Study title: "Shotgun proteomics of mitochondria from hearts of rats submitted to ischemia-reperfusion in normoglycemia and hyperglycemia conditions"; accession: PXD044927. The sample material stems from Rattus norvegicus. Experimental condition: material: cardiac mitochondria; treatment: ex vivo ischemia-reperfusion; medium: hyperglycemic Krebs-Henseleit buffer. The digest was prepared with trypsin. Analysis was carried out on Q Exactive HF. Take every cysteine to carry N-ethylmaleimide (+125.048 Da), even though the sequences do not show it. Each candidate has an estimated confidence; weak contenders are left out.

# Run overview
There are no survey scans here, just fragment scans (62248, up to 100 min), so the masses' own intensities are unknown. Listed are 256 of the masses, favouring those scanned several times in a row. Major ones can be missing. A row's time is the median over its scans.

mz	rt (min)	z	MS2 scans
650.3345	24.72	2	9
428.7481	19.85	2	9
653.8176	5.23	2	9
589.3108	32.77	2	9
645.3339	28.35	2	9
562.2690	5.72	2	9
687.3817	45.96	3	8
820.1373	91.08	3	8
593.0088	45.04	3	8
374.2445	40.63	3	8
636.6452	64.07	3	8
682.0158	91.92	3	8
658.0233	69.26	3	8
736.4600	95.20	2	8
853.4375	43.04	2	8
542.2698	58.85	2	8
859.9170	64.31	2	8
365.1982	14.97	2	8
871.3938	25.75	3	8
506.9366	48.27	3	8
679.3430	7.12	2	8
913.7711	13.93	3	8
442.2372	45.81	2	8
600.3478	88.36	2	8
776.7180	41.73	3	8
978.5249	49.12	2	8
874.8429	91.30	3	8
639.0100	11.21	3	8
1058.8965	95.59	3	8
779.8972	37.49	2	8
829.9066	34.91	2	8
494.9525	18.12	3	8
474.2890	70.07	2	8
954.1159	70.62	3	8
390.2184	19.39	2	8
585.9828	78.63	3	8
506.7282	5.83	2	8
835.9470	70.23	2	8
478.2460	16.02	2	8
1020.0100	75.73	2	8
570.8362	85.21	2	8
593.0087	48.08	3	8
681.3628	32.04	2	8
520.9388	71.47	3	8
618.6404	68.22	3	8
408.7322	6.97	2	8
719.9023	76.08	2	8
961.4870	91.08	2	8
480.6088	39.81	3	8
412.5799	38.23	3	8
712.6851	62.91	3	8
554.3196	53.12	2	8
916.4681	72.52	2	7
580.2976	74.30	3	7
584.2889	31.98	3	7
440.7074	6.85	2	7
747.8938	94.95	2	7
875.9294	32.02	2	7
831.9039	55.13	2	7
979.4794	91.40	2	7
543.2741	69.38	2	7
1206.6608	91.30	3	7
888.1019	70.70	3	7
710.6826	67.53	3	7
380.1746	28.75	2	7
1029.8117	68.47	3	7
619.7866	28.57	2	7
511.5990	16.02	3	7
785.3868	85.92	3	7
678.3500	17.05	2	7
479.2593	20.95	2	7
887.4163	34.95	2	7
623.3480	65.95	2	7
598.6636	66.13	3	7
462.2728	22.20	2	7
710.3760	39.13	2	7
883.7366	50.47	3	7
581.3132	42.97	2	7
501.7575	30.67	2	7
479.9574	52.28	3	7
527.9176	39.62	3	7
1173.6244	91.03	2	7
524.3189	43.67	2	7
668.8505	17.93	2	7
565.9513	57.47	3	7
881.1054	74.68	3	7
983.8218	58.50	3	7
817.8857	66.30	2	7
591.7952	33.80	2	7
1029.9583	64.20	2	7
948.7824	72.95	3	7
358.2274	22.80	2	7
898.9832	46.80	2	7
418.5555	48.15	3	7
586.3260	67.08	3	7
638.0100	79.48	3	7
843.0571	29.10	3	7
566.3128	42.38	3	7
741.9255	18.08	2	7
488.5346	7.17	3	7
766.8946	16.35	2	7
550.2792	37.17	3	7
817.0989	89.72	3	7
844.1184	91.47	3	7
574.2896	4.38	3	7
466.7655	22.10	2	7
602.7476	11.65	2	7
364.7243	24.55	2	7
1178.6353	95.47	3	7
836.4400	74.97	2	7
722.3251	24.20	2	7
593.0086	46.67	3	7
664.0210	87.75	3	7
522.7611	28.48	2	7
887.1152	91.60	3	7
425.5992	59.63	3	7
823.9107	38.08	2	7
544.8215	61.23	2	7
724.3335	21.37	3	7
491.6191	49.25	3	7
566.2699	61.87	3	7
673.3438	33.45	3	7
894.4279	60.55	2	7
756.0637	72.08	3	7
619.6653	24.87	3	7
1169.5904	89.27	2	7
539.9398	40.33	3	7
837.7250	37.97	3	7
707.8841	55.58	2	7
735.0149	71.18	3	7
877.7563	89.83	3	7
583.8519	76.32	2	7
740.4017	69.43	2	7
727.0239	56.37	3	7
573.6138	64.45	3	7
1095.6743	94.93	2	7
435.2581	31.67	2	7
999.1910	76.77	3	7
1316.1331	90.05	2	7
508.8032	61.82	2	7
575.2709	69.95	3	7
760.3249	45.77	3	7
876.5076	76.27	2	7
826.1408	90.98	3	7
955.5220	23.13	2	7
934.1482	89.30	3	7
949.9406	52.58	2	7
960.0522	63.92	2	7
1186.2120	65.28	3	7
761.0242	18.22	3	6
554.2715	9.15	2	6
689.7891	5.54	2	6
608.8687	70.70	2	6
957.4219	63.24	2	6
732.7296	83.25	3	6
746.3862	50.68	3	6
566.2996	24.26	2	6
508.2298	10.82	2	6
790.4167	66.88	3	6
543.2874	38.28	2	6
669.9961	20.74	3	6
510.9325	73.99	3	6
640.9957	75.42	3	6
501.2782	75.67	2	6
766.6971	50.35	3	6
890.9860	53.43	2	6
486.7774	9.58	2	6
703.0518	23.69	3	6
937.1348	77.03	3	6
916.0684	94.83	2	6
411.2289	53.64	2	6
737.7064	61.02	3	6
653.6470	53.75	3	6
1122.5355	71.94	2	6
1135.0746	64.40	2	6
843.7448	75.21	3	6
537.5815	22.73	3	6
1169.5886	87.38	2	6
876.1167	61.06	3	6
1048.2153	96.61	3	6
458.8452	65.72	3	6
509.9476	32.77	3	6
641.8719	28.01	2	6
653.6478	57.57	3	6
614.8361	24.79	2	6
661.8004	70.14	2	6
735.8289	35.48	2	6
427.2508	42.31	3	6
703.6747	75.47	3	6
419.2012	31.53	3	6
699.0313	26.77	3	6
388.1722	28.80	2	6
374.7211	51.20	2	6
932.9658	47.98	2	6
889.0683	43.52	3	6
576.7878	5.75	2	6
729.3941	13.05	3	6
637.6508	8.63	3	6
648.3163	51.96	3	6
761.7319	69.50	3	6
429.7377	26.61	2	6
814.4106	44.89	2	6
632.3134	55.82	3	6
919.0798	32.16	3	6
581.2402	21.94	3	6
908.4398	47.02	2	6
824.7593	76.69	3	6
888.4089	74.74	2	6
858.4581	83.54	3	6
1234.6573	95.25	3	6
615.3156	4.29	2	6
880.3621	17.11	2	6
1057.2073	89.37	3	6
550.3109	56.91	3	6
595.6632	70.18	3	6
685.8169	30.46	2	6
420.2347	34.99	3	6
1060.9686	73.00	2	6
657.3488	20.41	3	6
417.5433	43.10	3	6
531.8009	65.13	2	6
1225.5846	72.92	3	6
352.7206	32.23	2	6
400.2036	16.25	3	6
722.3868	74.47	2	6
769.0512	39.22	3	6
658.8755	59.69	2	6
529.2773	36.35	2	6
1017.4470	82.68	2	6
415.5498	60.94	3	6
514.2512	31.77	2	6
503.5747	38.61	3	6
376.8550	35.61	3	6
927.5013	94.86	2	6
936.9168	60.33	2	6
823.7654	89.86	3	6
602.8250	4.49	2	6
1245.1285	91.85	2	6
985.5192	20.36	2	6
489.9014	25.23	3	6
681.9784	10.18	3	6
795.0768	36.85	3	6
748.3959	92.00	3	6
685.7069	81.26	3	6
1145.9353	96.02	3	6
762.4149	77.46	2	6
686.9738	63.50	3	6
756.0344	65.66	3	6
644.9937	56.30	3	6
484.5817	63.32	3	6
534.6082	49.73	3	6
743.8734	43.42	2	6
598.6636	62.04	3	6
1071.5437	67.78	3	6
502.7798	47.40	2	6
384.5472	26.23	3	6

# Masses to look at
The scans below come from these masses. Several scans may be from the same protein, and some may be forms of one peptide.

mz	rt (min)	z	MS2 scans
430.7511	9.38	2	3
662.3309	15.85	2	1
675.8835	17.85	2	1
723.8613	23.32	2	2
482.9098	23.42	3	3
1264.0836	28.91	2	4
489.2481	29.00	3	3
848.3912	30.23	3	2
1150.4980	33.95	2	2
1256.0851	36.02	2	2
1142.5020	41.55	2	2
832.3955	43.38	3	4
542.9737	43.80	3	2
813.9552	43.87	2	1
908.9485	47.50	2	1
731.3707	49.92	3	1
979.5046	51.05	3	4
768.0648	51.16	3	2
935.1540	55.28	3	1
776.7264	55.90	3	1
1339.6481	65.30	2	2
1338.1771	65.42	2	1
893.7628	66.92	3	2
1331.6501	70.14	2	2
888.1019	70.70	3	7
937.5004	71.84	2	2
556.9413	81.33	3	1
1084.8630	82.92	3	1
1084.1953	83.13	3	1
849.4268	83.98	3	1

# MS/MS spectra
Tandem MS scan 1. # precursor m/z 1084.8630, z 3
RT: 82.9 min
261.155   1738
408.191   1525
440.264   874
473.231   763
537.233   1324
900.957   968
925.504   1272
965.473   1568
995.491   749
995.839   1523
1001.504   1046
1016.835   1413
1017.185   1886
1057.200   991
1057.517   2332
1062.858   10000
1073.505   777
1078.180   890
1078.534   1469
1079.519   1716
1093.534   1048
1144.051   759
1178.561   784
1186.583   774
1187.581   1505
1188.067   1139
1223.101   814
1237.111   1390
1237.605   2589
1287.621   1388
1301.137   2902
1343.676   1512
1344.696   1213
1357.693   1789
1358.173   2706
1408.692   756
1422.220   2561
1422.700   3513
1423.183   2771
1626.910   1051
Peak labels: 261.155 [y2]; 408.191 [y3]; 537.233 [y4]; 1073.505 [b9]; 1186.583 [b10]; 900.957 [b15^2+]; 965.473 [b16^2+]; 1093.534 [b20^2+]; 1144.051 [b21^2+]; 1187.581 [b22^2+]; 1237.111 [b23^2+]; 1301.137 [b24^2+]; 1357.693 [b25^2+]; 1422.220 [b26^2+]; 1408.692 [y25-H2O^2+]; 1178.561 [b22-H2O^2+]; 1062.858 [p-CH4SO^3+]; 1078.180 [p-H2O^3+]; 1078.534 [p-NH3^3+]; 1237.605 [b23^2+ isotope]
Proposed peptide: SDLTRELEEISERLEEAGGATSVQIEM(ox)NK picked at isotope +2, probability 90%

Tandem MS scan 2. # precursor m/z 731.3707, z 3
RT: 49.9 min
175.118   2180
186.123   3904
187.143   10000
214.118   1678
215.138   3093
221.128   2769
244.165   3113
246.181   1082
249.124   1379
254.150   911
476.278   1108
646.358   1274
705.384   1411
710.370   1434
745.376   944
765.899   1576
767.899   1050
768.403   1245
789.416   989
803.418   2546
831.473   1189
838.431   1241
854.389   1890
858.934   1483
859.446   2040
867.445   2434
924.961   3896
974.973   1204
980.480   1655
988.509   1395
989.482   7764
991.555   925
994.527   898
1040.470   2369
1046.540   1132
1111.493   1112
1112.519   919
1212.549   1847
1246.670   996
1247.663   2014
Peak labels: 175.118 [y1]; 745.376 [y6]; 646.358 [y10^2+]; 767.899 [y12^2+]; 803.418 [y13^2+]; 867.445 [y14^2+]; 924.961 [y15^2+]; 989.482 [y16^2+]; 215.138 [b2]; 858.934 [y14-NH3^2+]; 980.480 [y16-H2O^2+]; 187.143 [a2]; 768.403 [y12^2+ isotope]
Proposed peptide: TLEDQANEYRVKLEEAQR, probability 90%

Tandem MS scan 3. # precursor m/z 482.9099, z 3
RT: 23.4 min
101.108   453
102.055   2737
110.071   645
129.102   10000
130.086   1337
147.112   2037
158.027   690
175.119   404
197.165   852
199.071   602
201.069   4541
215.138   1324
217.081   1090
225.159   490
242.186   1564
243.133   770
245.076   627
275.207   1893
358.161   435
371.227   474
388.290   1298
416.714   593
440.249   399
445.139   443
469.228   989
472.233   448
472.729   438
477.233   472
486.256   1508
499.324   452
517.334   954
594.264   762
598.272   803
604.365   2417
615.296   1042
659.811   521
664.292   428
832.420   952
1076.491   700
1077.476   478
Peak labels: 147.112 [y1]; 275.207 [y2]; 388.290 [y3]; 517.334 [y4]; 604.365 [y5]; 832.420 [y6]; 416.714 [y6^2+]; 1076.491 [y8]; 659.811 [y10^2+]; 242.186 [b2]; 371.227 [b3]; 486.256 [b4]; 615.296 [b5]; 129.102 [y1-H2O]; 130.086 [y1-NH3]; 499.324 [y4-H2O]; 472.233 [y7-H2O^2+]; 594.264 [y9-H2O^2+]; 225.159 [b2-NH3]; 469.228 [b4-NH3]; 598.272 [b5-NH3]; 101.108 [a1]; 477.233 [p-NH3^3+]; 199.071 [int SE-H2O]; 215.138 [int LE-CO]; 217.081 [int SE]; 243.133 [int LE]; 245.076 [int ED]; 358.161 [int LED]; 445.139 [int ECS]; 102.055 [imm E]
Proposed peptide: KLEDECSELKK, probability 99%

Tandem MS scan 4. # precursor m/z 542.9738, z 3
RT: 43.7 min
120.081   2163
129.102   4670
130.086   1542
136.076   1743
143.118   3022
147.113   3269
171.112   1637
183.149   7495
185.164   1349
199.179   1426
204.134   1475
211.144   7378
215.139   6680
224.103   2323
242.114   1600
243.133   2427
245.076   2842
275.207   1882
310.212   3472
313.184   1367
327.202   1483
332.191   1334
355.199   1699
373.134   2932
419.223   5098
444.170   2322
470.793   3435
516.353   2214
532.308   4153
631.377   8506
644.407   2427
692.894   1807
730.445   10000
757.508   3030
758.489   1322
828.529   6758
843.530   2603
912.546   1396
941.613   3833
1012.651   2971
Peak labels: 147.113 [y1]; 275.207 [y2]; 516.353 [y4]; 644.407 [y5]; 828.529 [y7]; 941.613 [y8]; 1012.651 [y9]; 692.894 [y12^2+]; 243.133 [b2]; 129.102 [y1-H2O]; 130.086 [y1-NH3]; 215.139 [a2]; 313.184 [int QAL]; 373.134 [int DEQ]; 444.170 [int DEQA]
Proposed peptide: IEDEQALALQLQKK, probability 99%

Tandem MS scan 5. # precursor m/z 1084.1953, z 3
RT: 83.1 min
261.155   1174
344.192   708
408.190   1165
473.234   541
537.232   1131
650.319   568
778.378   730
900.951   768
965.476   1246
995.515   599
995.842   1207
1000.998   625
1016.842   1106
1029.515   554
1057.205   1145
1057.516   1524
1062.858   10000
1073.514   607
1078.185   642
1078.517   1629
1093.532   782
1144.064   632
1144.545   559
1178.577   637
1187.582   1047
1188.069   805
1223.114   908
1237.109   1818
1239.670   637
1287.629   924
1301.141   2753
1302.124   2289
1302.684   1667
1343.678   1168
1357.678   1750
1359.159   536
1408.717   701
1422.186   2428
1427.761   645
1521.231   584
Peak labels: 261.155 [y2]; 408.190 [y3]; 537.232 [y4]; 650.319 [y5]; 778.378 [y6]; 1016.842 [y27^3+]; 1073.514 [b9]; 900.951 [b15^2+]; 965.476 [b16^2+]; 1000.998 [b17^2+]; 1029.515 [b18^2+]; 1093.532 [b20^2+]; 1144.064 [b21^2+]; 1187.582 [b22^2+]; 1237.109 [b23^2+]; 1301.141 [b24^2+]; 1357.678 [b25^2+]; 1422.186 [b26^2+]; 344.192 [y3-CH4SO]; 473.234 [y4-CH4SO]; 1408.717 [y25-H2O^2+]; 1178.577 [b22-H2O^2+]; 1078.185 [p-H2O^3+]; 1078.517 [p-NH3^3+]
Proposed peptide: SDLTRELEEISERLEEAGGATSVQIEM(ox)NK, probability 90%

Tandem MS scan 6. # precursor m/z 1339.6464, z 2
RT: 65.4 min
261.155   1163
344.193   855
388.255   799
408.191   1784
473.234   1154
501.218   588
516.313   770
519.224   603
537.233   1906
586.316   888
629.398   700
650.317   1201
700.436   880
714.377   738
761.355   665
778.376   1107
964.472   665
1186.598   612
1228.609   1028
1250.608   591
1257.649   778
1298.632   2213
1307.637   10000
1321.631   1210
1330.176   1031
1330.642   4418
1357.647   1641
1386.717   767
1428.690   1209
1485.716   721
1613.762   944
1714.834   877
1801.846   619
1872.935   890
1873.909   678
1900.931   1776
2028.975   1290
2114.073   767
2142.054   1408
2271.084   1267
Against scan 5, the neutral mass is about 572.29 Da lighter. Shared peaks include scan 5's y2, y3, y4, y5 and y6. Moved by the same mass: that scan's b9 to 501.218 (b4 here).
Peak labels: 261.155 [y2]; 408.191 [y3]; 537.233 [y4]; 650.317 [y5]; 778.376 [y6]; 964.472 [y8]; 1250.608 [y12]; 1321.631 [y13]; 501.218 [b4]; 1228.609 [b10]; 1357.647 [b11]; 1428.690 [b12]; 1485.716 [b13]; 1613.762 [b15]; 1801.846 [b17]; 1900.931 [b18]; 2028.975 [b19]; 2142.054 [b20]; 2271.084 [b21]; 344.193 [y3-CH4SO]; 473.234 [y4-CH4SO]; 519.224 [y4-H2O]; 586.316 [y5-CH4SO]; 714.377 [y6-CH4SO]; 761.355 [y6-NH3]; 1186.598 [y12-CH4SO]; 1257.649 [y13-CH4SO]; 2114.073 [y20-CH4SO]; 1307.637 [p-CH4SO^2+]; 1330.642 [p-H2O^2+]
Proposed peptide: ELEEISERLEEAGGATSVQIEM(ox)NK, probability 99%
Likely interfering peptide: EFDISQQNSKIEDEQALALQLQK [z=2] - 388.255 [y3]; 516.313 [y4]; 629.398 [y5]; 700.436 [y6]

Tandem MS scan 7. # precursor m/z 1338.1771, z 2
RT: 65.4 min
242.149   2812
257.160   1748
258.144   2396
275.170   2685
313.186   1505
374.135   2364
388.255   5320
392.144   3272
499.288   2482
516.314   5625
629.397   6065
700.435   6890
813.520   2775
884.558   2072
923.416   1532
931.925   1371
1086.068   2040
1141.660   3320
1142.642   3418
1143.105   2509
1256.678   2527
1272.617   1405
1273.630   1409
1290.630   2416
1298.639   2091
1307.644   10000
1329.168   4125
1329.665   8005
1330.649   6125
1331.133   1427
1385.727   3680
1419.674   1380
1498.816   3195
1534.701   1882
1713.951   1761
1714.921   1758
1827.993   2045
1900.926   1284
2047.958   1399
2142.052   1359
Peak labels: 275.170 [y2]; 388.255 [y3]; 516.314 [y4]; 629.397 [y5]; 700.435 [y6]; 813.520 [y7]; 884.558 [y8]; 1141.660 [y10]; 1256.678 [y11]; 1385.727 [y12]; 1498.816 [y13]; 1713.951 [y15]; 1827.993 [y16]; 1086.068 [y19^2+]; 392.144 [b3]; 1290.630 [b11]; 1419.674 [b12]; 1534.701 [b13]; 931.925 [b16^2+]; 257.160 [y2-H2O]; 258.144 [y2-NH3]; 499.288 [y4-NH3]; 374.135 [b3-H2O]; 1272.617 [b11-H2O]; 923.416 [b16-NH3^2+]; 2142.052 [b19-H2O]; 1329.168 [p-H2O^2+]; 1329.665 [p-NH3^2+]; 242.149 [int LQ]; 313.186 [int QAL]; 1273.630 [b11-H2O isotope]
Proposed peptide: EFDISQQNSKIEDEQALALQLQK, probability 99%

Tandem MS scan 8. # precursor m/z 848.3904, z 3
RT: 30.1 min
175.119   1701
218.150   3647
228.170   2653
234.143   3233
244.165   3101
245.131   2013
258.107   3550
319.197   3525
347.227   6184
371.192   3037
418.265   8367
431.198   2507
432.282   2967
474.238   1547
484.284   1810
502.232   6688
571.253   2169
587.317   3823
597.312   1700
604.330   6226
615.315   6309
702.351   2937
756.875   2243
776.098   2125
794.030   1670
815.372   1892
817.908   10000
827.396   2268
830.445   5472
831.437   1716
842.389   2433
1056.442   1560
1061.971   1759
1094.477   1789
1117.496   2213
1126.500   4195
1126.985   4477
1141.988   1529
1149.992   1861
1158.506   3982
Peak labels: 218.150 [y2]; 319.197 [y3]; 432.282 [y4]; 1158.506 [y19^2+]; 228.170 [b2]; 1056.442 [b17^2+]; 1126.500 [y19-CH4SO^2+]; 1149.992 [y19-NH3^2+]; 842.389 [p-H2O^3+]
Proposed peptide: VKEM(ox)TERLEDEEEM(diox)NAELTAK, probability 35%

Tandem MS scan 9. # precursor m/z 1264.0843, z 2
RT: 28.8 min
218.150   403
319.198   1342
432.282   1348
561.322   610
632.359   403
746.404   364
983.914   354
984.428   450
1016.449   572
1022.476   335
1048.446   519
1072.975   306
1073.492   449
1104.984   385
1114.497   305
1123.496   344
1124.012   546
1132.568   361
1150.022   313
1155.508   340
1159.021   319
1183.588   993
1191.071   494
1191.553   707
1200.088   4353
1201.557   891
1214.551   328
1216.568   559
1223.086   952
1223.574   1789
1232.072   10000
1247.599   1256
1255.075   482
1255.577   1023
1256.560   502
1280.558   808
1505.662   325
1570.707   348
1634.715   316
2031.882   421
Peak labels: 218.150 [y2]; 319.198 [y3]; 432.282 [y4]; 561.322 [y5]; 632.359 [y6]; 746.404 [y7]; 1022.476 [y9]; 1280.558 [y11]; 1214.551 [y20^2+]; 1132.568 [b9]; 1247.599 [b10]; 1505.662 [b12]; 1634.715 [b13]; 983.914 [b16^2+]; 1048.446 [b17^2+]; 1104.984 [b18^2+]; 1155.508 [b19^2+]; 1216.568 [y11-CH4SO]; 1183.588 [b10-CH4SO]; 2031.882 [b17-CH4SO]; 1232.072 [p-CH4SO^2+]; 1255.075 [p-H2O^2+]; 1255.577 [p-NH3^2+]
Proposed peptide: VKEM(ox)TERLEDEEEM(ox)NAELTAK, probability 99%

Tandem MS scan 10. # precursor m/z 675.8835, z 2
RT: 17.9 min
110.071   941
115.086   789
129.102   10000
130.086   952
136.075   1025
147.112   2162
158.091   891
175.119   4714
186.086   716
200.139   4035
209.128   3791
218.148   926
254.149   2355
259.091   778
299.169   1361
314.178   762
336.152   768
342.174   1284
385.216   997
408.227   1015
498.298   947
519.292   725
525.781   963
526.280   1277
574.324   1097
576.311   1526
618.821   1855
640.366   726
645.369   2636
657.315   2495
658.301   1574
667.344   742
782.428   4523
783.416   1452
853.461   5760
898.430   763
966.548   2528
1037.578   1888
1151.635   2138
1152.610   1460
Peak labels: 175.119 [y1]; 574.324 [y5]; 645.369 [y6]; 782.428 [y7]; 853.461 [y8]; 966.548 [y9]; 1037.578 [y10]; 519.292 [y10^2+]; 1151.635 [y11]; 576.311 [y11^2+]; 640.366 [y12^2+]; 200.139 [b2]; 314.178 [b3]; 385.216 [b4]; 498.298 [b5]; 158.091 [y1-NH3]; 186.086 [int NA]; 299.169 [int NAL]; 110.071 [imm H]
Proposed peptide: AKNALAHALQSAR, probability 99%

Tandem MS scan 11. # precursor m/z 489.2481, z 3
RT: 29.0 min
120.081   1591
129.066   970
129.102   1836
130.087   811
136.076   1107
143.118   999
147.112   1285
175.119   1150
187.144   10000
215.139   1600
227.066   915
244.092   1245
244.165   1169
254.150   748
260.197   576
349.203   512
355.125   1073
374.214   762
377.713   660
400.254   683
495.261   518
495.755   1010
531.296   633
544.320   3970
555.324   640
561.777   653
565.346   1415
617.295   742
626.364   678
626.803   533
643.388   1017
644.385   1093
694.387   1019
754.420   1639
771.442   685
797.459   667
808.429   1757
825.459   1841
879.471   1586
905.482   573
Peak labels: 147.112 [y1]; 565.346 [y4]; 694.387 [y5]; 808.429 [y6]; 879.471 [y7]; 561.777 [y9^2+]; 215.139 [b2]; 129.102 [y1-H2O]; 130.087 [y1-NH3]; 495.261 [y8-H2O^2+]; 495.755 [y8-NH3^2+]; 617.295 [y10-H2O^2+]; 187.144 [a2]; 244.092 [int DQ]; 136.076 [imm Y]
Proposed peptide: TLEDQANEYRVK, probability 99%
Likely interfering peptide: TRPTVAAGAVGLAQR [z=3] - 175.119 [y1]; 374.214 [y3]; 544.320 [y5]; 555.324 [b5]; 626.364 [b6]; 643.388 [y6]; 754.420 [b8]; 771.442 [y8]; 825.459 [b9]

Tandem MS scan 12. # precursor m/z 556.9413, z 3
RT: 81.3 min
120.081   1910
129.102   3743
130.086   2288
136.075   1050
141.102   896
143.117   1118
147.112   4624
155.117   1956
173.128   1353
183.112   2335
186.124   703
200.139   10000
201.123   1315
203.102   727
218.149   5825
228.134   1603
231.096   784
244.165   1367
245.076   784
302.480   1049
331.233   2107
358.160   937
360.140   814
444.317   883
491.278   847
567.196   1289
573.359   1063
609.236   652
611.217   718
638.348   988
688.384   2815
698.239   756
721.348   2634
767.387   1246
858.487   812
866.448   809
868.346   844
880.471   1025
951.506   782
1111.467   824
Peak labels: 147.112 [y1]; 218.149 [y2]; 331.233 [y3]; 444.317 [y4]; 573.359 [y5]; 688.384 [y6]; 858.487 [y8]; 721.348 [y13^2+]; 228.134 [b2]; 868.346 [b8]; 129.102 [y1-H2O]; 130.086 [y1-NH3]; 201.123 [y2-NH3]; 200.139 [a2]; 203.102 [int TE-CO]; 231.096 [int TE]; 245.076 [int DE]; 358.160 [int LDE]
Proposed peptide: NLTEEMAGLDEIIAK plus a sodium ion in place of a proton (+21.982 Da), site not determined, probability 90%

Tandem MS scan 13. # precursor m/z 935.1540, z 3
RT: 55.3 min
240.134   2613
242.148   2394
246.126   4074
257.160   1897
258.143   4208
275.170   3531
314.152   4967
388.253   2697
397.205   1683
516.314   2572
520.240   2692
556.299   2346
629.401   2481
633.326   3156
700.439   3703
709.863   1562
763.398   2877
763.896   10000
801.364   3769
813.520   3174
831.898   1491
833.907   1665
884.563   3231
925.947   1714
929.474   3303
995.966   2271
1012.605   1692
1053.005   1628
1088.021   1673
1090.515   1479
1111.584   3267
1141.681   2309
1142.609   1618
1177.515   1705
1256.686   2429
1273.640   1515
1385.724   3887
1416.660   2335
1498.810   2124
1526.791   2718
Relative to scan 7, the neutral mass is about 128.10 Da heavier. Recurring here: scan 7's y4, y5, y6, y7, y8, y11, y12 and y13. Shifted by that mass, divided by the ion's charge: scan 7's b3 to 520.240 (b4 here), b16^2+ to 995.966 (b17^2+ here).
Peak labels: 275.170 [y2]; 388.253 [y3]; 516.314 [y4]; 629.401 [y5]; 700.439 [y6]; 813.520 [y7]; 884.563 [y8]; 1012.605 [y9]; 1256.686 [y11]; 1385.724 [y12]; 1498.810 [y13]; 1142.609 [y20^2+]; 1273.640 [y22^2+]; 258.143 [b2]; 520.240 [b4]; 633.326 [b5]; 1090.515 [b9]; 709.863 [b12^2+]; 831.898 [b14^2+]; 995.966 [b17^2+]; 1088.021 [b19^2+]; 257.160 [y2-H2O]; 240.134 [b2-H2O]; 929.474 [p-NH3^3+]; 242.148 [int LQ]
Proposed peptide: KEFDISQQNSKIEDEQALALQLQK, probability 99%

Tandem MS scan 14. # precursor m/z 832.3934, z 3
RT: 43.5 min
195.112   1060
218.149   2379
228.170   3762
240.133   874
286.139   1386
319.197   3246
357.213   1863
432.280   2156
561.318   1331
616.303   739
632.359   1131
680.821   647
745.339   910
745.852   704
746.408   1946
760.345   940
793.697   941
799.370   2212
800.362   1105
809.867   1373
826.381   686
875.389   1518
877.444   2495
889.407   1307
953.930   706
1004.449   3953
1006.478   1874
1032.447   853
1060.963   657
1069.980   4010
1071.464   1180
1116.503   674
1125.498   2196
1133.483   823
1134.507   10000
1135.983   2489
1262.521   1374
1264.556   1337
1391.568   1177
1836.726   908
Relative to scan 9, the neutral mass is about 32.00 Da lighter. Recurring here: scan 9's y2, y3, y4, y5, y6 and y7. Moved by the same mass, divided by the ion's charge: scan 9's b17^2+ to 1032.447.
Peak labels: 218.149 [y2]; 319.197 [y3]; 432.280 [y4]; 561.318 [y5]; 632.359 [y6]; 746.408 [y7]; 877.444 [y8]; 1006.478 [y9]; 1264.556 [y11]; 889.407 [y15^2+]; 953.930 [y16^2+]; 1004.449 [y17^2+]; 1069.980 [y18^2+]; 1134.507 [y19^2+]; 799.370 [y20^3+]; 228.170 [b2]; 357.213 [b3]; 616.303 [b10^2+]; 680.821 [b11^2+]; 745.339 [b12^2+]; 809.867 [b13^2+]; 875.389 [b14^2+]; 1032.447 [b17^2+]; 1060.963 [y18-H2O^2+]; 1125.498 [y19-H2O^2+]; 826.381 [p-H2O^3+]
Proposed peptide: VKEMTERLEDEEEMNAELTAK, probability 99%

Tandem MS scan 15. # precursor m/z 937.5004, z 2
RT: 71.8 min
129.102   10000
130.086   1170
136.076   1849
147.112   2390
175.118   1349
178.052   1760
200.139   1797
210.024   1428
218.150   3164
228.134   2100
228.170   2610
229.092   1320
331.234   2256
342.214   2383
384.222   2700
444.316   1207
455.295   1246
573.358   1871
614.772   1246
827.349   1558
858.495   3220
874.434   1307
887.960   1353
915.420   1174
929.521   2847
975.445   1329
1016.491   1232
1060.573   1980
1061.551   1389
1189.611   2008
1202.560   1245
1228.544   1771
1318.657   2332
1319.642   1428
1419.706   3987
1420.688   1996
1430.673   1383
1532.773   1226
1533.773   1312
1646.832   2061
Against scan 12, the neutral mass is about 205.18 Da heavier. The peaks in common include scan 12's y1, y2, y3, y4, y5 and y8.
Peak labels: 147.112 [y1]; 218.150 [y2]; 331.234 [y3]; 444.316 [y4]; 573.358 [y5]; 858.495 [y8]; 929.521 [y9]; 1060.573 [y10]; 1189.611 [y11]; 1318.657 [y12]; 1419.706 [y13]; 1532.773 [y14]; 1646.832 [y15]; 887.960 [y16^2+]; 228.170 [b2]; 342.214 [b3]; 455.295 [b4]; 1016.491 [b9]; 1430.673 [b13]; 129.102 [y1-H2O]; 130.086 [y1-NH3]; 200.139 [y2-H2O]; 228.134 [int NL]; 1533.773 [y14 isotope]
Proposed peptide: VKNLTEEMAGLDEIIAK, probability 99%

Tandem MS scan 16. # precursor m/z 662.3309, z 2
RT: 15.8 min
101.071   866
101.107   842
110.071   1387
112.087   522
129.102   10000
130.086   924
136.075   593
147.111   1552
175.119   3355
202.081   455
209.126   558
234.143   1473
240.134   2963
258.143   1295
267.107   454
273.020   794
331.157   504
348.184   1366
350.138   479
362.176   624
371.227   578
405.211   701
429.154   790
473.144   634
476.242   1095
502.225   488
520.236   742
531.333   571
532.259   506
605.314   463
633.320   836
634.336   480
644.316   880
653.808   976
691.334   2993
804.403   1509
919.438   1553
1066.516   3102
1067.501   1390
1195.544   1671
Against scan 13, the neutral mass is about 1479.79 Da lighter. Recurring here: that scan's b2, b4 and b5.
Peak labels: 147.111 [y1]; 234.143 [y2]; 348.184 [y3]; 476.242 [y4]; 691.334 [y6]; 919.438 [y8]; 1066.516 [y9]; 1195.544 [y10]; 258.143 [b2]; 405.211 [b3]; 520.236 [b4]; 633.320 [b5]; 129.102 [y1-H2O]; 130.086 [y1-NH3]; 331.157 [y3-NH3]; 240.134 [b2-H2O]; 502.225 [b4-H2O]; 101.107 [a1]; 653.808 [p-NH3^2+]; 202.081 [int NS]; 101.071 [imm Q]
Proposed peptide: KEFDISQQNSK, probability 99%

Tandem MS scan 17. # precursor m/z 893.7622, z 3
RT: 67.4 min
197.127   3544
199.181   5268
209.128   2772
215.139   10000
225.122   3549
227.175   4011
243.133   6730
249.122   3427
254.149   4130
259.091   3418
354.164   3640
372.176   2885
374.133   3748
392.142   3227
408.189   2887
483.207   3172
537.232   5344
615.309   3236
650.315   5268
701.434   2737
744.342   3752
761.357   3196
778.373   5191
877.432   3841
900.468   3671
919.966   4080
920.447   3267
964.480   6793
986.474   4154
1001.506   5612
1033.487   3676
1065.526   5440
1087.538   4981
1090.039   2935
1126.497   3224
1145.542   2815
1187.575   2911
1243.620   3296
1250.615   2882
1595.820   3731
Peak labels: none made
Proposed peptide: no peptide assigned

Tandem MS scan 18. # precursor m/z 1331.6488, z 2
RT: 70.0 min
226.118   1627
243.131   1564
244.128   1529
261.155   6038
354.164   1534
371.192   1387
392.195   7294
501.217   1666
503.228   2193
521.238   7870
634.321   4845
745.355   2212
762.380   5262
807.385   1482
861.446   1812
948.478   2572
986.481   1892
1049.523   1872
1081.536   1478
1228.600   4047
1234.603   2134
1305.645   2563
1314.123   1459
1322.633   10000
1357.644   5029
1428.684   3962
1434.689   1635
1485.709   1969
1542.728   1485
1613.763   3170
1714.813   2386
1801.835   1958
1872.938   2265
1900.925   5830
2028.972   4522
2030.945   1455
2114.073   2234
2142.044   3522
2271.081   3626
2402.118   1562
Relative to scan 6, this peptide measures about 16.00 Da lighter. Shared peaks include that scan's b13, b15, b17, b18, b19, b20, b21 and y2. Shifted by that mass: scan 6's y3 to 392.195, y4 to 521.238, y5 to 634.321, y6 to 762.380, y8 to 948.478.
Peak labels: 261.155 [y2]; 392.195 [y3]; 521.238 [y4]; 634.321 [y5]; 762.380 [y6]; 861.446 [y7]; 948.478 [y8]; 1049.523 [y9]; 1234.603 [y12]; 1305.645 [y13]; 1434.689 [y14]; 1081.536 [y20^2+]; 243.131 [b2]; 501.217 [b4]; 986.481 [b8]; 1228.600 [b10]; 1357.644 [b11]; 1428.684 [b12]; 1485.709 [b13]; 1542.728 [b14]; 1613.763 [b15]; 807.385 [b15^2+]; 1714.813 [b16]; 1801.835 [b17]; 1900.925 [b18]; 2028.972 [b19]; 2142.044 [b20]; 2271.081 [b21]; 2402.118 [b22]; 244.128 [y2-NH3]; 503.228 [y4-H2O]; 745.355 [y6-NH3]; 354.164 [b3-H2O]; 1322.633 [p-H2O^2+]; 371.192 [int QIE]
Proposed peptide: ELEEISERLEEAGGATSVQIEMNK, probability 98%

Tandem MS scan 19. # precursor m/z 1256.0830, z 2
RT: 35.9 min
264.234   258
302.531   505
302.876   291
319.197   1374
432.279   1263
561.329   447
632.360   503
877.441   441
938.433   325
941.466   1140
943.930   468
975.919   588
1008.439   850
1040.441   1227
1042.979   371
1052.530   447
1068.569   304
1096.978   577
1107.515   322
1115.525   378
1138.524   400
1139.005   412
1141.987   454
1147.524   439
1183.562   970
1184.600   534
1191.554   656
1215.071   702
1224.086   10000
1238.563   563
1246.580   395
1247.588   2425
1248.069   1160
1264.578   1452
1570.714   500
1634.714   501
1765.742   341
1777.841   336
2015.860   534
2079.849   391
Relative to scan 9, this peptide measures about 16.00 Da lighter. Recurring here: that scan's b10, b13, y3, y4, y5 and y6. Moved by the same mass, divided by the ion's charge: scan 9's b16^2+ to 975.919, b17^2+ to 1040.441, b18^2+ to 1096.978, b19^2+ to 1147.524, y11 to 1264.578.
Peak labels: 319.197 [y3]; 432.279 [y4]; 561.329 [y5]; 632.360 [y6]; 877.441 [y8]; 1264.578 [y11]; 1777.841 [y15]; 1247.588 [b10]; 1634.714 [b13]; 1765.742 [b14]; 975.919 [b16^2+]; 2079.849 [b17]; 1040.441 [b17^2+]; 1096.978 [b18^2+]; 1147.524 [b19^2+]; 1068.569 [b9-CH4SO]; 1115.525 [b9-NH3]; 1570.714 [b13-CH4SO]; 1139.005 [b19-NH3^2+]; 1224.086 [p-CH4SO^2+]
Proposed peptide: VKEM(ox)TERLEDEEEMNAELTAK, probability 90%

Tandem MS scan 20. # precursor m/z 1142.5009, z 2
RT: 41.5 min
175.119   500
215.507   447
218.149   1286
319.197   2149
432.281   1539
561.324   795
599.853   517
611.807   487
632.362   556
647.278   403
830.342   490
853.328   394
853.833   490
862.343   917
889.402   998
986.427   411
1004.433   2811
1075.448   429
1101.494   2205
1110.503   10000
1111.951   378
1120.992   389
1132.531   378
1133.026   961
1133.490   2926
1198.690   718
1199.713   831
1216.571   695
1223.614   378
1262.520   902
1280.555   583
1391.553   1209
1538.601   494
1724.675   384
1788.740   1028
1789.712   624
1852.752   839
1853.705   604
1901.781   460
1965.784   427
Relative to scan 19, this peptide measures about 227.16 Da lighter. Recurring here: scan 19's y3, y4, y5 and y6. Moved by the same mass, divided by the ion's charge: scan 19's b14 to 1538.601 (b12 here), b16^2+ to 862.343 (b14^2+ here).
Peak labels: 218.149 [y2]; 319.197 [y3]; 432.281 [y4]; 561.324 [y5]; 632.362 [y6]; 1280.555 [y11]; 647.278 [b5]; 889.402 [b7]; 1004.433 [b8]; 1133.490 [b9]; 1262.520 [b10]; 1391.553 [b11]; 1538.601 [b12]; 862.343 [b14^2+]; 1965.784 [b16]; 1216.571 [y11-CH4SO]; 986.427 [b8-H2O]; 853.328 [b14-H2O^2+]; 853.833 [b14-NH3^2+]; 1110.503 [p-CH4SO^2+]
Proposed peptide: EMTERLEDEEEM(ox)NAELTAK, probability 99%

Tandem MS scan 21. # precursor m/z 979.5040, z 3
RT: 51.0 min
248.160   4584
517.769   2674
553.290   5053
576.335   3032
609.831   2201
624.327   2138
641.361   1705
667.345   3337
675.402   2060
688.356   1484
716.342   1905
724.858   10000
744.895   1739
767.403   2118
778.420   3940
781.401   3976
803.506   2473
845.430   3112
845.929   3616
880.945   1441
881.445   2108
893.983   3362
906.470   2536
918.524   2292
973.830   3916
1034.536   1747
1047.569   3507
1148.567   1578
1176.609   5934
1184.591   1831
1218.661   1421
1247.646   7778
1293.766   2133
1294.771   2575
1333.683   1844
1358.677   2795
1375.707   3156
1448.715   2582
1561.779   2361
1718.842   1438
Peak labels: 248.160 [y2]; 576.335 [y5]; 675.402 [y6]; 918.524 [y8]; 1047.569 [y9]; 1176.609 [y10]; 1247.646 [y11]; 624.327 [y11^2+]; 1375.707 [y12]; 688.356 [y12^2+]; 744.895 [y13^2+]; 1718.842 [y15]; 1148.567 [y20^2+]; 641.361 [b6]; 778.420 [b7]; 906.470 [b8]; 1034.536 [b9]; 517.769 [b9^2+]; 553.290 [b10^2+]; 1218.661 [b11]; 609.831 [b11^2+]; 1333.683 [b12]; 667.345 [b12^2+]; 1448.715 [b13]; 724.858 [b13^2+]; 781.401 [b14^2+]; 845.430 [b15^2+]; 880.945 [b16^2+]; 1358.677 [y12-NH3]; 716.342 [b13-NH3^2+]; 973.830 [p-NH3^3+]; 845.929 [b15^2+ isotope]; 881.445 [b16^2+ isotope]
Proposed peptide: KALQEAHQQALDDLQAEEDKVNTLTK, probability 99%

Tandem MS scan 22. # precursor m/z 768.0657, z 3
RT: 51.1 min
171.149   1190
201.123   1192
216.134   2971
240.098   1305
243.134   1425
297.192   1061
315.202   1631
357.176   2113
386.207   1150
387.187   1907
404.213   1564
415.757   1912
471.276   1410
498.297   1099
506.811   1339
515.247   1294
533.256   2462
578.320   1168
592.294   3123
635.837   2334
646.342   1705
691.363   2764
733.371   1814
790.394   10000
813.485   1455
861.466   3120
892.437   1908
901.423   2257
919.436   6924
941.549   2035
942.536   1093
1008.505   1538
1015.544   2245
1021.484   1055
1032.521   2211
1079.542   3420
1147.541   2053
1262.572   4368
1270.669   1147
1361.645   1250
Peak labels: 404.213 [y3]; 533.256 [y4]; 646.342 [y5]; 733.371 [y6]; 790.394 [y7]; 919.436 [y8]; 1032.521 [y9]; 1147.541 [y10]; 1262.572 [y11]; 1361.645 [y12]; 216.134 [b2]; 315.202 [b3]; 813.485 [b7]; 941.549 [b8]; 471.276 [b8^2+]; 578.320 [b10^2+]; 1270.669 [b11]; 635.837 [b11^2+]; 386.207 [y3-H2O]; 387.187 [y3-NH3]; 515.247 [y4-H2O]; 901.423 [y8-H2O]; 297.192 [b3-H2O]; 201.123 [int SL]; 243.134 [int LE]
Proposed peptide: SKVKLEQQVDDLEGSLEQEK, probability 99%

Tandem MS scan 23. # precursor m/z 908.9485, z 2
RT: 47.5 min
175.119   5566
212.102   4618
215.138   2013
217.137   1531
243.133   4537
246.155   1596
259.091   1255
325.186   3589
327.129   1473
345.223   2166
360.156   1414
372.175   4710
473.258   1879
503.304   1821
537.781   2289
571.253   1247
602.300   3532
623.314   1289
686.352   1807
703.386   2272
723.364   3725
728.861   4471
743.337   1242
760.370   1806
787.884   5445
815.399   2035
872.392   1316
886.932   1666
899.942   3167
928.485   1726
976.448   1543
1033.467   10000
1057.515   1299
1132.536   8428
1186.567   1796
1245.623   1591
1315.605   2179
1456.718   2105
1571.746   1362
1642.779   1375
Peak labels: 175.119 [y1]; 246.155 [y2]; 503.304 [y4]; 703.386 [y6]; 473.258 [y8^2+]; 537.781 [y9^2+]; 602.300 [y10^2+]; 723.364 [y12^2+]; 787.884 [y13^2+]; 243.133 [b2]; 372.175 [b3]; 743.337 [b6]; 872.392 [b7]; 1571.746 [b13]; 1642.779 [b14]; 686.352 [y6-NH3]; 815.399 [y7-NH3]; 928.485 [y8-NH3]; 1057.515 [y9-NH3]; 1186.567 [y10-NH3]; 1315.605 [y11-NH3]; 215.138 [a2]; 899.942 [p-H2O^2+]; 259.091 [int EE]
Proposed peptide: IEELEEELEAERTAR, probability 85% / IEELEEEIEAERATR, probability 15%
Likely interfering peptide: IMDPNIVGSEHYDVAR [z=2] - 345.223 [y3]; 360.156 [b3]; 571.253 [b5]; 623.314 [y5]; 760.370 [y6]; 976.448 [y8]; 1033.467 [y9]; 1132.536 [y10]; 1245.623 [y11]; 1456.718 [y13]

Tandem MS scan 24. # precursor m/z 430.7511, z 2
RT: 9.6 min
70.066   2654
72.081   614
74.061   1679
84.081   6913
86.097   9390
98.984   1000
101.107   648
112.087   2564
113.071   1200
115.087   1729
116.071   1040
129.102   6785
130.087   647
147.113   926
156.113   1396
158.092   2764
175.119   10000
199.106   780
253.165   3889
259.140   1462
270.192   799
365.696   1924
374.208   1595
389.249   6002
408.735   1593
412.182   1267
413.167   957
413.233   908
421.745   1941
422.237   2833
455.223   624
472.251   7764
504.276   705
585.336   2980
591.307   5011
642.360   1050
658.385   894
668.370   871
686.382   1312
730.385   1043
Peak labels: 175.119 [y1]; 389.249 [y3]; 504.276 [y4]; 591.307 [y5]; 374.208 [y6^2+]; 270.192 [b2]; 472.251 [b4]; 585.336 [b5]; 686.382 [b6]; 158.092 [y1-NH3]; 259.140 [y2-NH3]; 730.385 [y6-NH3]; 365.696 [y6-NH3^2+]; 253.165 [b2-NH3]; 455.223 [b4-NH3]; 668.370 [b6-H2O]; 658.385 [a6]; 421.745 [p-H2O^2+]; 422.237 [p-NH3^2+]; 74.061 [imm T]; 86.097 [imm L/I]; 112.087 [imm R-NH3]
Proposed peptide: LRSDLTR, probability 99%

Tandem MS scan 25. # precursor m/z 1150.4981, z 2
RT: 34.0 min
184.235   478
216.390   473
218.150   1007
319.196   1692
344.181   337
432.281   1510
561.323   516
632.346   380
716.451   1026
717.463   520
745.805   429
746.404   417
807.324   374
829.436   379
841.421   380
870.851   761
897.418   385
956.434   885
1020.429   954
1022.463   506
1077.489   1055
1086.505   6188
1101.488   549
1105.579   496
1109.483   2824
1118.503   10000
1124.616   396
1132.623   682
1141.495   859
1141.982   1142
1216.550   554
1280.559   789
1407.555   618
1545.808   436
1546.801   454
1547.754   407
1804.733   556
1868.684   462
Against scan 20, the neutral mass is about 15.99 Da heavier. Recurring here: that scan's y2, y3, y4, y5 and y11. Shifted by that mass: that scan's b8 to 1020.429, b11 to 1407.555.
Peak labels: 218.150 [y2]; 319.196 [y3]; 432.281 [y4]; 561.323 [y5]; 746.404 [y7]; 1280.559 [y11]; 897.418 [y15^2+]; 1020.429 [b8]; 1407.555 [b11]; 829.436 [y8-CH4SO]; 956.434 [b8-CH4SO]; 1118.503 [p-CH4SO^2+]; 1141.495 [p-H2O^2+]; 1141.982 [p-NH3^2+]; 344.181 [int ELT]
Proposed peptide: EM(ox)TERLEDEEEM(ox)NAELTAK, probability 99%

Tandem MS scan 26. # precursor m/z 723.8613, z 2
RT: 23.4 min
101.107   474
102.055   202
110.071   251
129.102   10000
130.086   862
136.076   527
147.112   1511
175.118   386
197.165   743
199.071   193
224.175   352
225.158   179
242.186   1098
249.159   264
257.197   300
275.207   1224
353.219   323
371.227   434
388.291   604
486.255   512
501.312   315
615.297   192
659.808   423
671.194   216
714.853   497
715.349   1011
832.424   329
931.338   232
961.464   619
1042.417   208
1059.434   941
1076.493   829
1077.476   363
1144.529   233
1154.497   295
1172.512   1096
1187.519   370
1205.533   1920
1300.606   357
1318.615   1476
Same neutral mass as scan 3, in a different charge state and at about the same time. Shared peaks include scan 3's b4, b5, y1, y2, y3, y6, y8 and y10^2+.
Peak labels: 147.112 [y1]; 275.207 [y2]; 388.291 [y3]; 832.424 [y6]; 961.464 [y7]; 1076.493 [y8]; 1205.533 [y9]; 1318.615 [y10]; 659.808 [y10^2+]; 242.186 [b2]; 371.227 [b3]; 486.255 [b4]; 615.297 [b5]; 1059.434 [b8]; 1172.512 [b9]; 1300.606 [b10]; 129.102 [y1-H2O]; 130.086 [y1-NH3]; 257.197 [y2-H2O]; 1187.519 [y9-H2O]; 224.175 [b2-H2O]; 225.158 [b2-NH3]; 353.219 [b3-H2O]; 1154.497 [b9-H2O]; 101.107 [a1]; 714.853 [p-H2O^2+]; 715.349 [p-NH3^2+]; 102.055 [imm E]
Proposed peptide: KLEDECSELKK, probability 99%

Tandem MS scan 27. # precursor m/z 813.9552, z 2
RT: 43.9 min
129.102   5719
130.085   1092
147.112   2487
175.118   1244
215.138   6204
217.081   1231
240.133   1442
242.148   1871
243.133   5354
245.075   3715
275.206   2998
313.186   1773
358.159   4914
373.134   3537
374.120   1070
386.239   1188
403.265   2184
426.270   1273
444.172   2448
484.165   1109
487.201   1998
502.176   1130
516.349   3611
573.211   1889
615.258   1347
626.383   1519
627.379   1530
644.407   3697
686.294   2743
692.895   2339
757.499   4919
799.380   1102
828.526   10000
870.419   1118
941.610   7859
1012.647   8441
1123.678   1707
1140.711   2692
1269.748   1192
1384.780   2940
Same neutral mass as scan 4, at another charge and at about the same time. The peaks in common include scan 4's y1, y2, y4, y5, y7, y8, y9 and y12^2+.
Peak labels: 147.112 [y1]; 275.206 [y2]; 403.265 [y3]; 516.349 [y4]; 644.407 [y5]; 828.526 [y7]; 941.610 [y8]; 1012.647 [y9]; 1140.711 [y10]; 1269.748 [y11]; 1384.780 [y12]; 692.895 [y12^2+]; 243.133 [b2]; 358.159 [b3]; 487.201 [b4]; 615.258 [b5]; 686.294 [b6]; 799.380 [b7]; 870.419 [b8]; 129.102 [y1-H2O]; 130.085 [y1-NH3]; 386.239 [y3-NH3]; 627.379 [y5-NH3]; 1123.678 [y10-NH3]; 215.138 [a2]; 217.081 [int ED-CO]; 242.148 [int LQ]; 245.075 [int ED]; 313.186 [int QAL]; 373.134 [int DEQ]; 374.120 [int EDE]; 426.270 [int LALQ]; 444.172 [int DEQA]; 502.176 [int EDEQ]
Proposed peptide: IEDEQALALQLQKK, probability 99%

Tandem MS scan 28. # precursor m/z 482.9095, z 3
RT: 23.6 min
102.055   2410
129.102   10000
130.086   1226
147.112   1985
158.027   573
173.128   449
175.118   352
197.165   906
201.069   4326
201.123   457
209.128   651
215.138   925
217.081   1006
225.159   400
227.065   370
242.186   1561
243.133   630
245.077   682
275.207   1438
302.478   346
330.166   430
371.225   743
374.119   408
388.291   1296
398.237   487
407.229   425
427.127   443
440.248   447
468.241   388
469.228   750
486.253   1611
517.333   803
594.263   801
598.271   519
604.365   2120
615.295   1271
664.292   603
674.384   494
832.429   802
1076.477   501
The same precursor as scan 3 and at about the same time. Shared peaks include that scan's b5, y1, y2, y3, y4, y5, y6 and y8.
Peak labels: 147.112 [y1]; 275.207 [y2]; 388.291 [y3]; 517.333 [y4]; 604.365 [y5]; 832.429 [y6]; 1076.477 [y8]; 242.186 [b2]; 371.225 [b3]; 486.253 [b4]; 615.295 [b5]; 129.102 [y1-H2O]; 130.086 [y1-NH3]; 594.263 [y9-H2O^2+]; 225.159 [b2-NH3]; 468.241 [b4-H2O]; 469.228 [b4-NH3]; 598.271 [b5-NH3]; 330.166 [int SEL]; 374.119 [int EDE]; 102.055 [imm E]
Proposed peptide: KLEDECSELKK, probability 99%

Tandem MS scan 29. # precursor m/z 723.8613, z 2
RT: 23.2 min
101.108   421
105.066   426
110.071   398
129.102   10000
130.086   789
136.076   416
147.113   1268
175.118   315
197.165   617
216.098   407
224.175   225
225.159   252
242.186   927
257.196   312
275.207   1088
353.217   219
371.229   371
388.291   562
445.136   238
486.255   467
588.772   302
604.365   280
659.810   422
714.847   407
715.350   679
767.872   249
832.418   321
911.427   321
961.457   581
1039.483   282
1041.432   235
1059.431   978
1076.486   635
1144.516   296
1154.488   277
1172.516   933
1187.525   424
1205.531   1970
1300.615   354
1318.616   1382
Same precursor as scan 26 and at about the same time. Shared peaks include that scan's y2, y3, y6, y7, y8, y9, y10 and y10^2+.
Peak labels: 147.113 [y1]; 275.207 [y2]; 388.291 [y3]; 604.365 [y5]; 832.418 [y6]; 961.457 [y7]; 1076.486 [y8]; 1205.531 [y9]; 1318.616 [y10]; 659.810 [y10^2+]; 242.186 [b2]; 371.229 [b3]; 486.255 [b4]; 1059.431 [b8]; 1172.516 [b9]; 1300.615 [b10]; 129.102 [y1-H2O]; 130.086 [y1-NH3]; 257.196 [y2-H2O]; 1187.525 [y9-H2O]; 224.175 [b2-H2O]; 225.159 [b2-NH3]; 353.217 [b3-H2O]; 1041.432 [b8-H2O]; 1154.488 [b9-H2O]; 101.108 [a1]; 1144.516 [a9]; 714.847 [p-H2O^2+]; 715.350 [p-NH3^2+]; 445.136 [int ECS]
Proposed peptide: KLEDECSELKK, probability 99%

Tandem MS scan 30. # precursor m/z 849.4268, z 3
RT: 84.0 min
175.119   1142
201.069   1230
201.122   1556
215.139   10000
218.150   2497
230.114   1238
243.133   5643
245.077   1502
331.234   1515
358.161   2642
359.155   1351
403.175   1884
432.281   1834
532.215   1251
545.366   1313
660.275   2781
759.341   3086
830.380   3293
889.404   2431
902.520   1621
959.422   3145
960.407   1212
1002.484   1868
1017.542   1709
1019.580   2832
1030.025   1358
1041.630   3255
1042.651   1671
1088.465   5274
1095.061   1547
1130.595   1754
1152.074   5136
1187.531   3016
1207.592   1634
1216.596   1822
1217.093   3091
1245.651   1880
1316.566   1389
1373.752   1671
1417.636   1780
Peak labels: 218.150 [y2]; 331.234 [y3]; 432.281 [y4]; 545.366 [y5]; 902.520 [y8]; 1017.542 [y9]; 1245.651 [y11]; 1373.752 [y12]; 1030.025 [y17^2+]; 1152.074 [y19^2+]; 1216.596 [y20^2+]; 243.133 [b2]; 358.161 [b3]; 201.122 [y2-NH3]; 1207.592 [y20-H2O^2+]; 215.139 [a2]; 245.077 [int ED]; 1217.093 [y20^2+ isotope]
Proposed peptide: LEDECSELKKDIDDLELTLAK picked at isotope +1, probability 99%

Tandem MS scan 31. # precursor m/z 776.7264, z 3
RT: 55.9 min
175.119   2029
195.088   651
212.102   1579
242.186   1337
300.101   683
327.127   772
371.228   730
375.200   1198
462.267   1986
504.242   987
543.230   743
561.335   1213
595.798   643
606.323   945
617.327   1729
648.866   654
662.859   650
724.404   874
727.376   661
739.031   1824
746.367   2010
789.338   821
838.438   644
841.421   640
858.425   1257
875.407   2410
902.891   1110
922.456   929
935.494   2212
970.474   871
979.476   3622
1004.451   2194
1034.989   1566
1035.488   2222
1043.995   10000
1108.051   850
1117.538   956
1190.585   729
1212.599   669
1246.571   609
Peak labels: 175.119 [y1]; 375.200 [y3]; 504.242 [y4]; 617.327 [y5]; 746.367 [y6]; 875.407 [y7]; 1004.451 [y8]; 1117.538 [y9]; 1246.571 [y10]; 858.425 [y14^2+]; 922.456 [y15^2+]; 979.476 [y16^2+]; 1043.995 [y17^2+]; 1108.051 [y18^2+]; 739.031 [y18^3+]; 242.186 [b2]; 371.228 [b3]; 606.323 [b10^2+]; 662.859 [b11^2+]; 727.376 [b12^2+]; 970.474 [y16-H2O^2+]; 1034.989 [y17-H2O^2+]; 1035.488 [y17-NH3^2+]
Proposed peptide: LKENQARIEELEEELEAER, probability 99%

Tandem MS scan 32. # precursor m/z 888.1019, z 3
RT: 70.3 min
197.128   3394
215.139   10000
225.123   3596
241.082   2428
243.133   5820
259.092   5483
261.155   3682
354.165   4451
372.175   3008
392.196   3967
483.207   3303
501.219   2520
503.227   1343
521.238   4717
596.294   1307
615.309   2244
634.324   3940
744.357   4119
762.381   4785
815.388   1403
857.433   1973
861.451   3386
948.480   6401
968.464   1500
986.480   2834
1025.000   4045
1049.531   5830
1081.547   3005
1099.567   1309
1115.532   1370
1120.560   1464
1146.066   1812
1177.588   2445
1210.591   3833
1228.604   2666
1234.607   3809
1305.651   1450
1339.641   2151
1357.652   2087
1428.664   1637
Same neutral mass as scan 18, in a different charge state and at about the same time. The peaks in common include that scan's y5, y6, y7, y8, y9, y12, y13 and y20^2+.
Peak labels: 261.155 [y2]; 392.196 [y3]; 521.238 [y4]; 634.324 [y5]; 762.381 [y6]; 861.451 [y7]; 948.480 [y8]; 1049.531 [y9]; 1120.560 [y10]; 1177.588 [y11]; 1234.607 [y12]; 1305.651 [y13]; 1025.000 [y19^2+]; 1081.547 [y20^2+]; 1146.066 [y21^2+]; 1210.591 [y22^2+]; 243.133 [b2]; 372.175 [b3]; 501.219 [b4]; 986.480 [b8]; 1099.567 [b9]; 1228.604 [b10]; 1357.652 [b11]; 503.227 [y4-H2O]; 225.123 [b2-H2O]; 354.165 [b3-H2O]; 483.207 [b4-H2O]; 596.294 [b5-H2O]; 968.464 [b8-H2O]; 1339.641 [b11-H2O]; 215.139 [a2]; 241.082 [int EE-H2O]; 259.092 [int EE]
Proposed peptide: ELEEISERLEEAGGATSVQIEMNK, probability 99%

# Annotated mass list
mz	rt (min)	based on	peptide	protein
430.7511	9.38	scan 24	LRSDLTR	Myh6
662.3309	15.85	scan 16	KEFDISQQNSK	Myh6
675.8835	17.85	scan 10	AKNALAHALQSAR	Myh6 (or a close relative)
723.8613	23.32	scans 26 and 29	KLEDECSELKK	Myh6 (or a close relative)
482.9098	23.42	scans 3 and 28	KLEDECSELKK	Myh6 (or a close relative)
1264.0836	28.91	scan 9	VKEM(ox)TERLEDEEEM(ox)NAELTAK	Myh6 (or a close relative)
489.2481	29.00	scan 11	TLEDQANEYRVK	Myh6
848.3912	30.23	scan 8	VKEM(ox)TERLEDEEEM(diox)NAELTAK (only a guess)	Myh6 (or a close relative), if the peptide is right
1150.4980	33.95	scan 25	EM(ox)TERLEDEEEM(ox)NAELTAK	Myh6 (or a close relative)
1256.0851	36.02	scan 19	VKEM(ox)TERLEDEEEMNAELTAK	Myh6 (or a close relative)
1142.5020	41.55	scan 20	EMTERLEDEEEM(ox)NAELTAK	Myh6 (or a close relative)
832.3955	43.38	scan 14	VKEMTERLEDEEEMNAELTAK	Myh6 (or a close relative)
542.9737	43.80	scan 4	IEDEQALALQLQKK	Myh6
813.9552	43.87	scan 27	IEDEQALALQLQKK	Myh6
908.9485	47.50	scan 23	IEELEEELEAERTAR	Myh6 (or a close relative)
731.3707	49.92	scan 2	TLEDQANEYRVKLEEAQR	Myh6
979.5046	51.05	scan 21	KALQEAHQQALDDLQAEEDKVNTLTK	Myh6 (or a close relative)
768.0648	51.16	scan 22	SKVKLEQQVDDLEGSLEQEK	Myh6
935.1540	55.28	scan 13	KEFDISQQNSKIEDEQALALQLQK	Myh6
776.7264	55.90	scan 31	LKENQARIEELEEELEAER	Myh6
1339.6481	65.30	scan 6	ELEEISERLEEAGGATSVQIEM(ox)NK	Myh6 (or a close relative)
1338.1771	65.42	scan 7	EFDISQQNSKIEDEQALALQLQK	Myh6
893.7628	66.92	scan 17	unassigned	-
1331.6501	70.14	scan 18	ELEEISERLEEAGGATSVQIEMNK	Myh6 (or a close relative)
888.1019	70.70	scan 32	ELEEISERLEEAGGATSVQIEMNK	Myh6 (or a close relative)
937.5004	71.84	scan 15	VKNLTEEMAGLDEIIAK	Myh6
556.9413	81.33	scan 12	NLTEEMAGLDEIIAK + a sodium ion in place of a proton (+21.982 Da) (site open)	Myh6
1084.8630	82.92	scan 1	SDLTRELEEISERLEEAGGATSVQIEM(ox)NK picked at isotope +2	Myh6
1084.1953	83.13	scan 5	SDLTRELEEISERLEEAGGATSVQIEM(ox)NK	Myh6
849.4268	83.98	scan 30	LEDECSELKKDIDDLELTLAK picked at isotope +1	Myh6 (or a close relative)

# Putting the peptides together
- Scans 1, 2, 3, 4, 5, 6, 7, 9, 10, 11, 12, 13, 14, 15, 16, 18, 19, 20, 21, 22, 23, 24, 25, 26, 27, 28, 29, 30, 31 and 32: 20 peptides of Myosin-6 (Myh6, P02563). These scans cover residues 920-940, 943-964, 976-992, 998-1043, 1084-1130, 1136-1166, 1252-1269 and 1326-1338 of its 1938 residues. 8 of the peptides could also come from a close relative. Scan 8 may belong here too.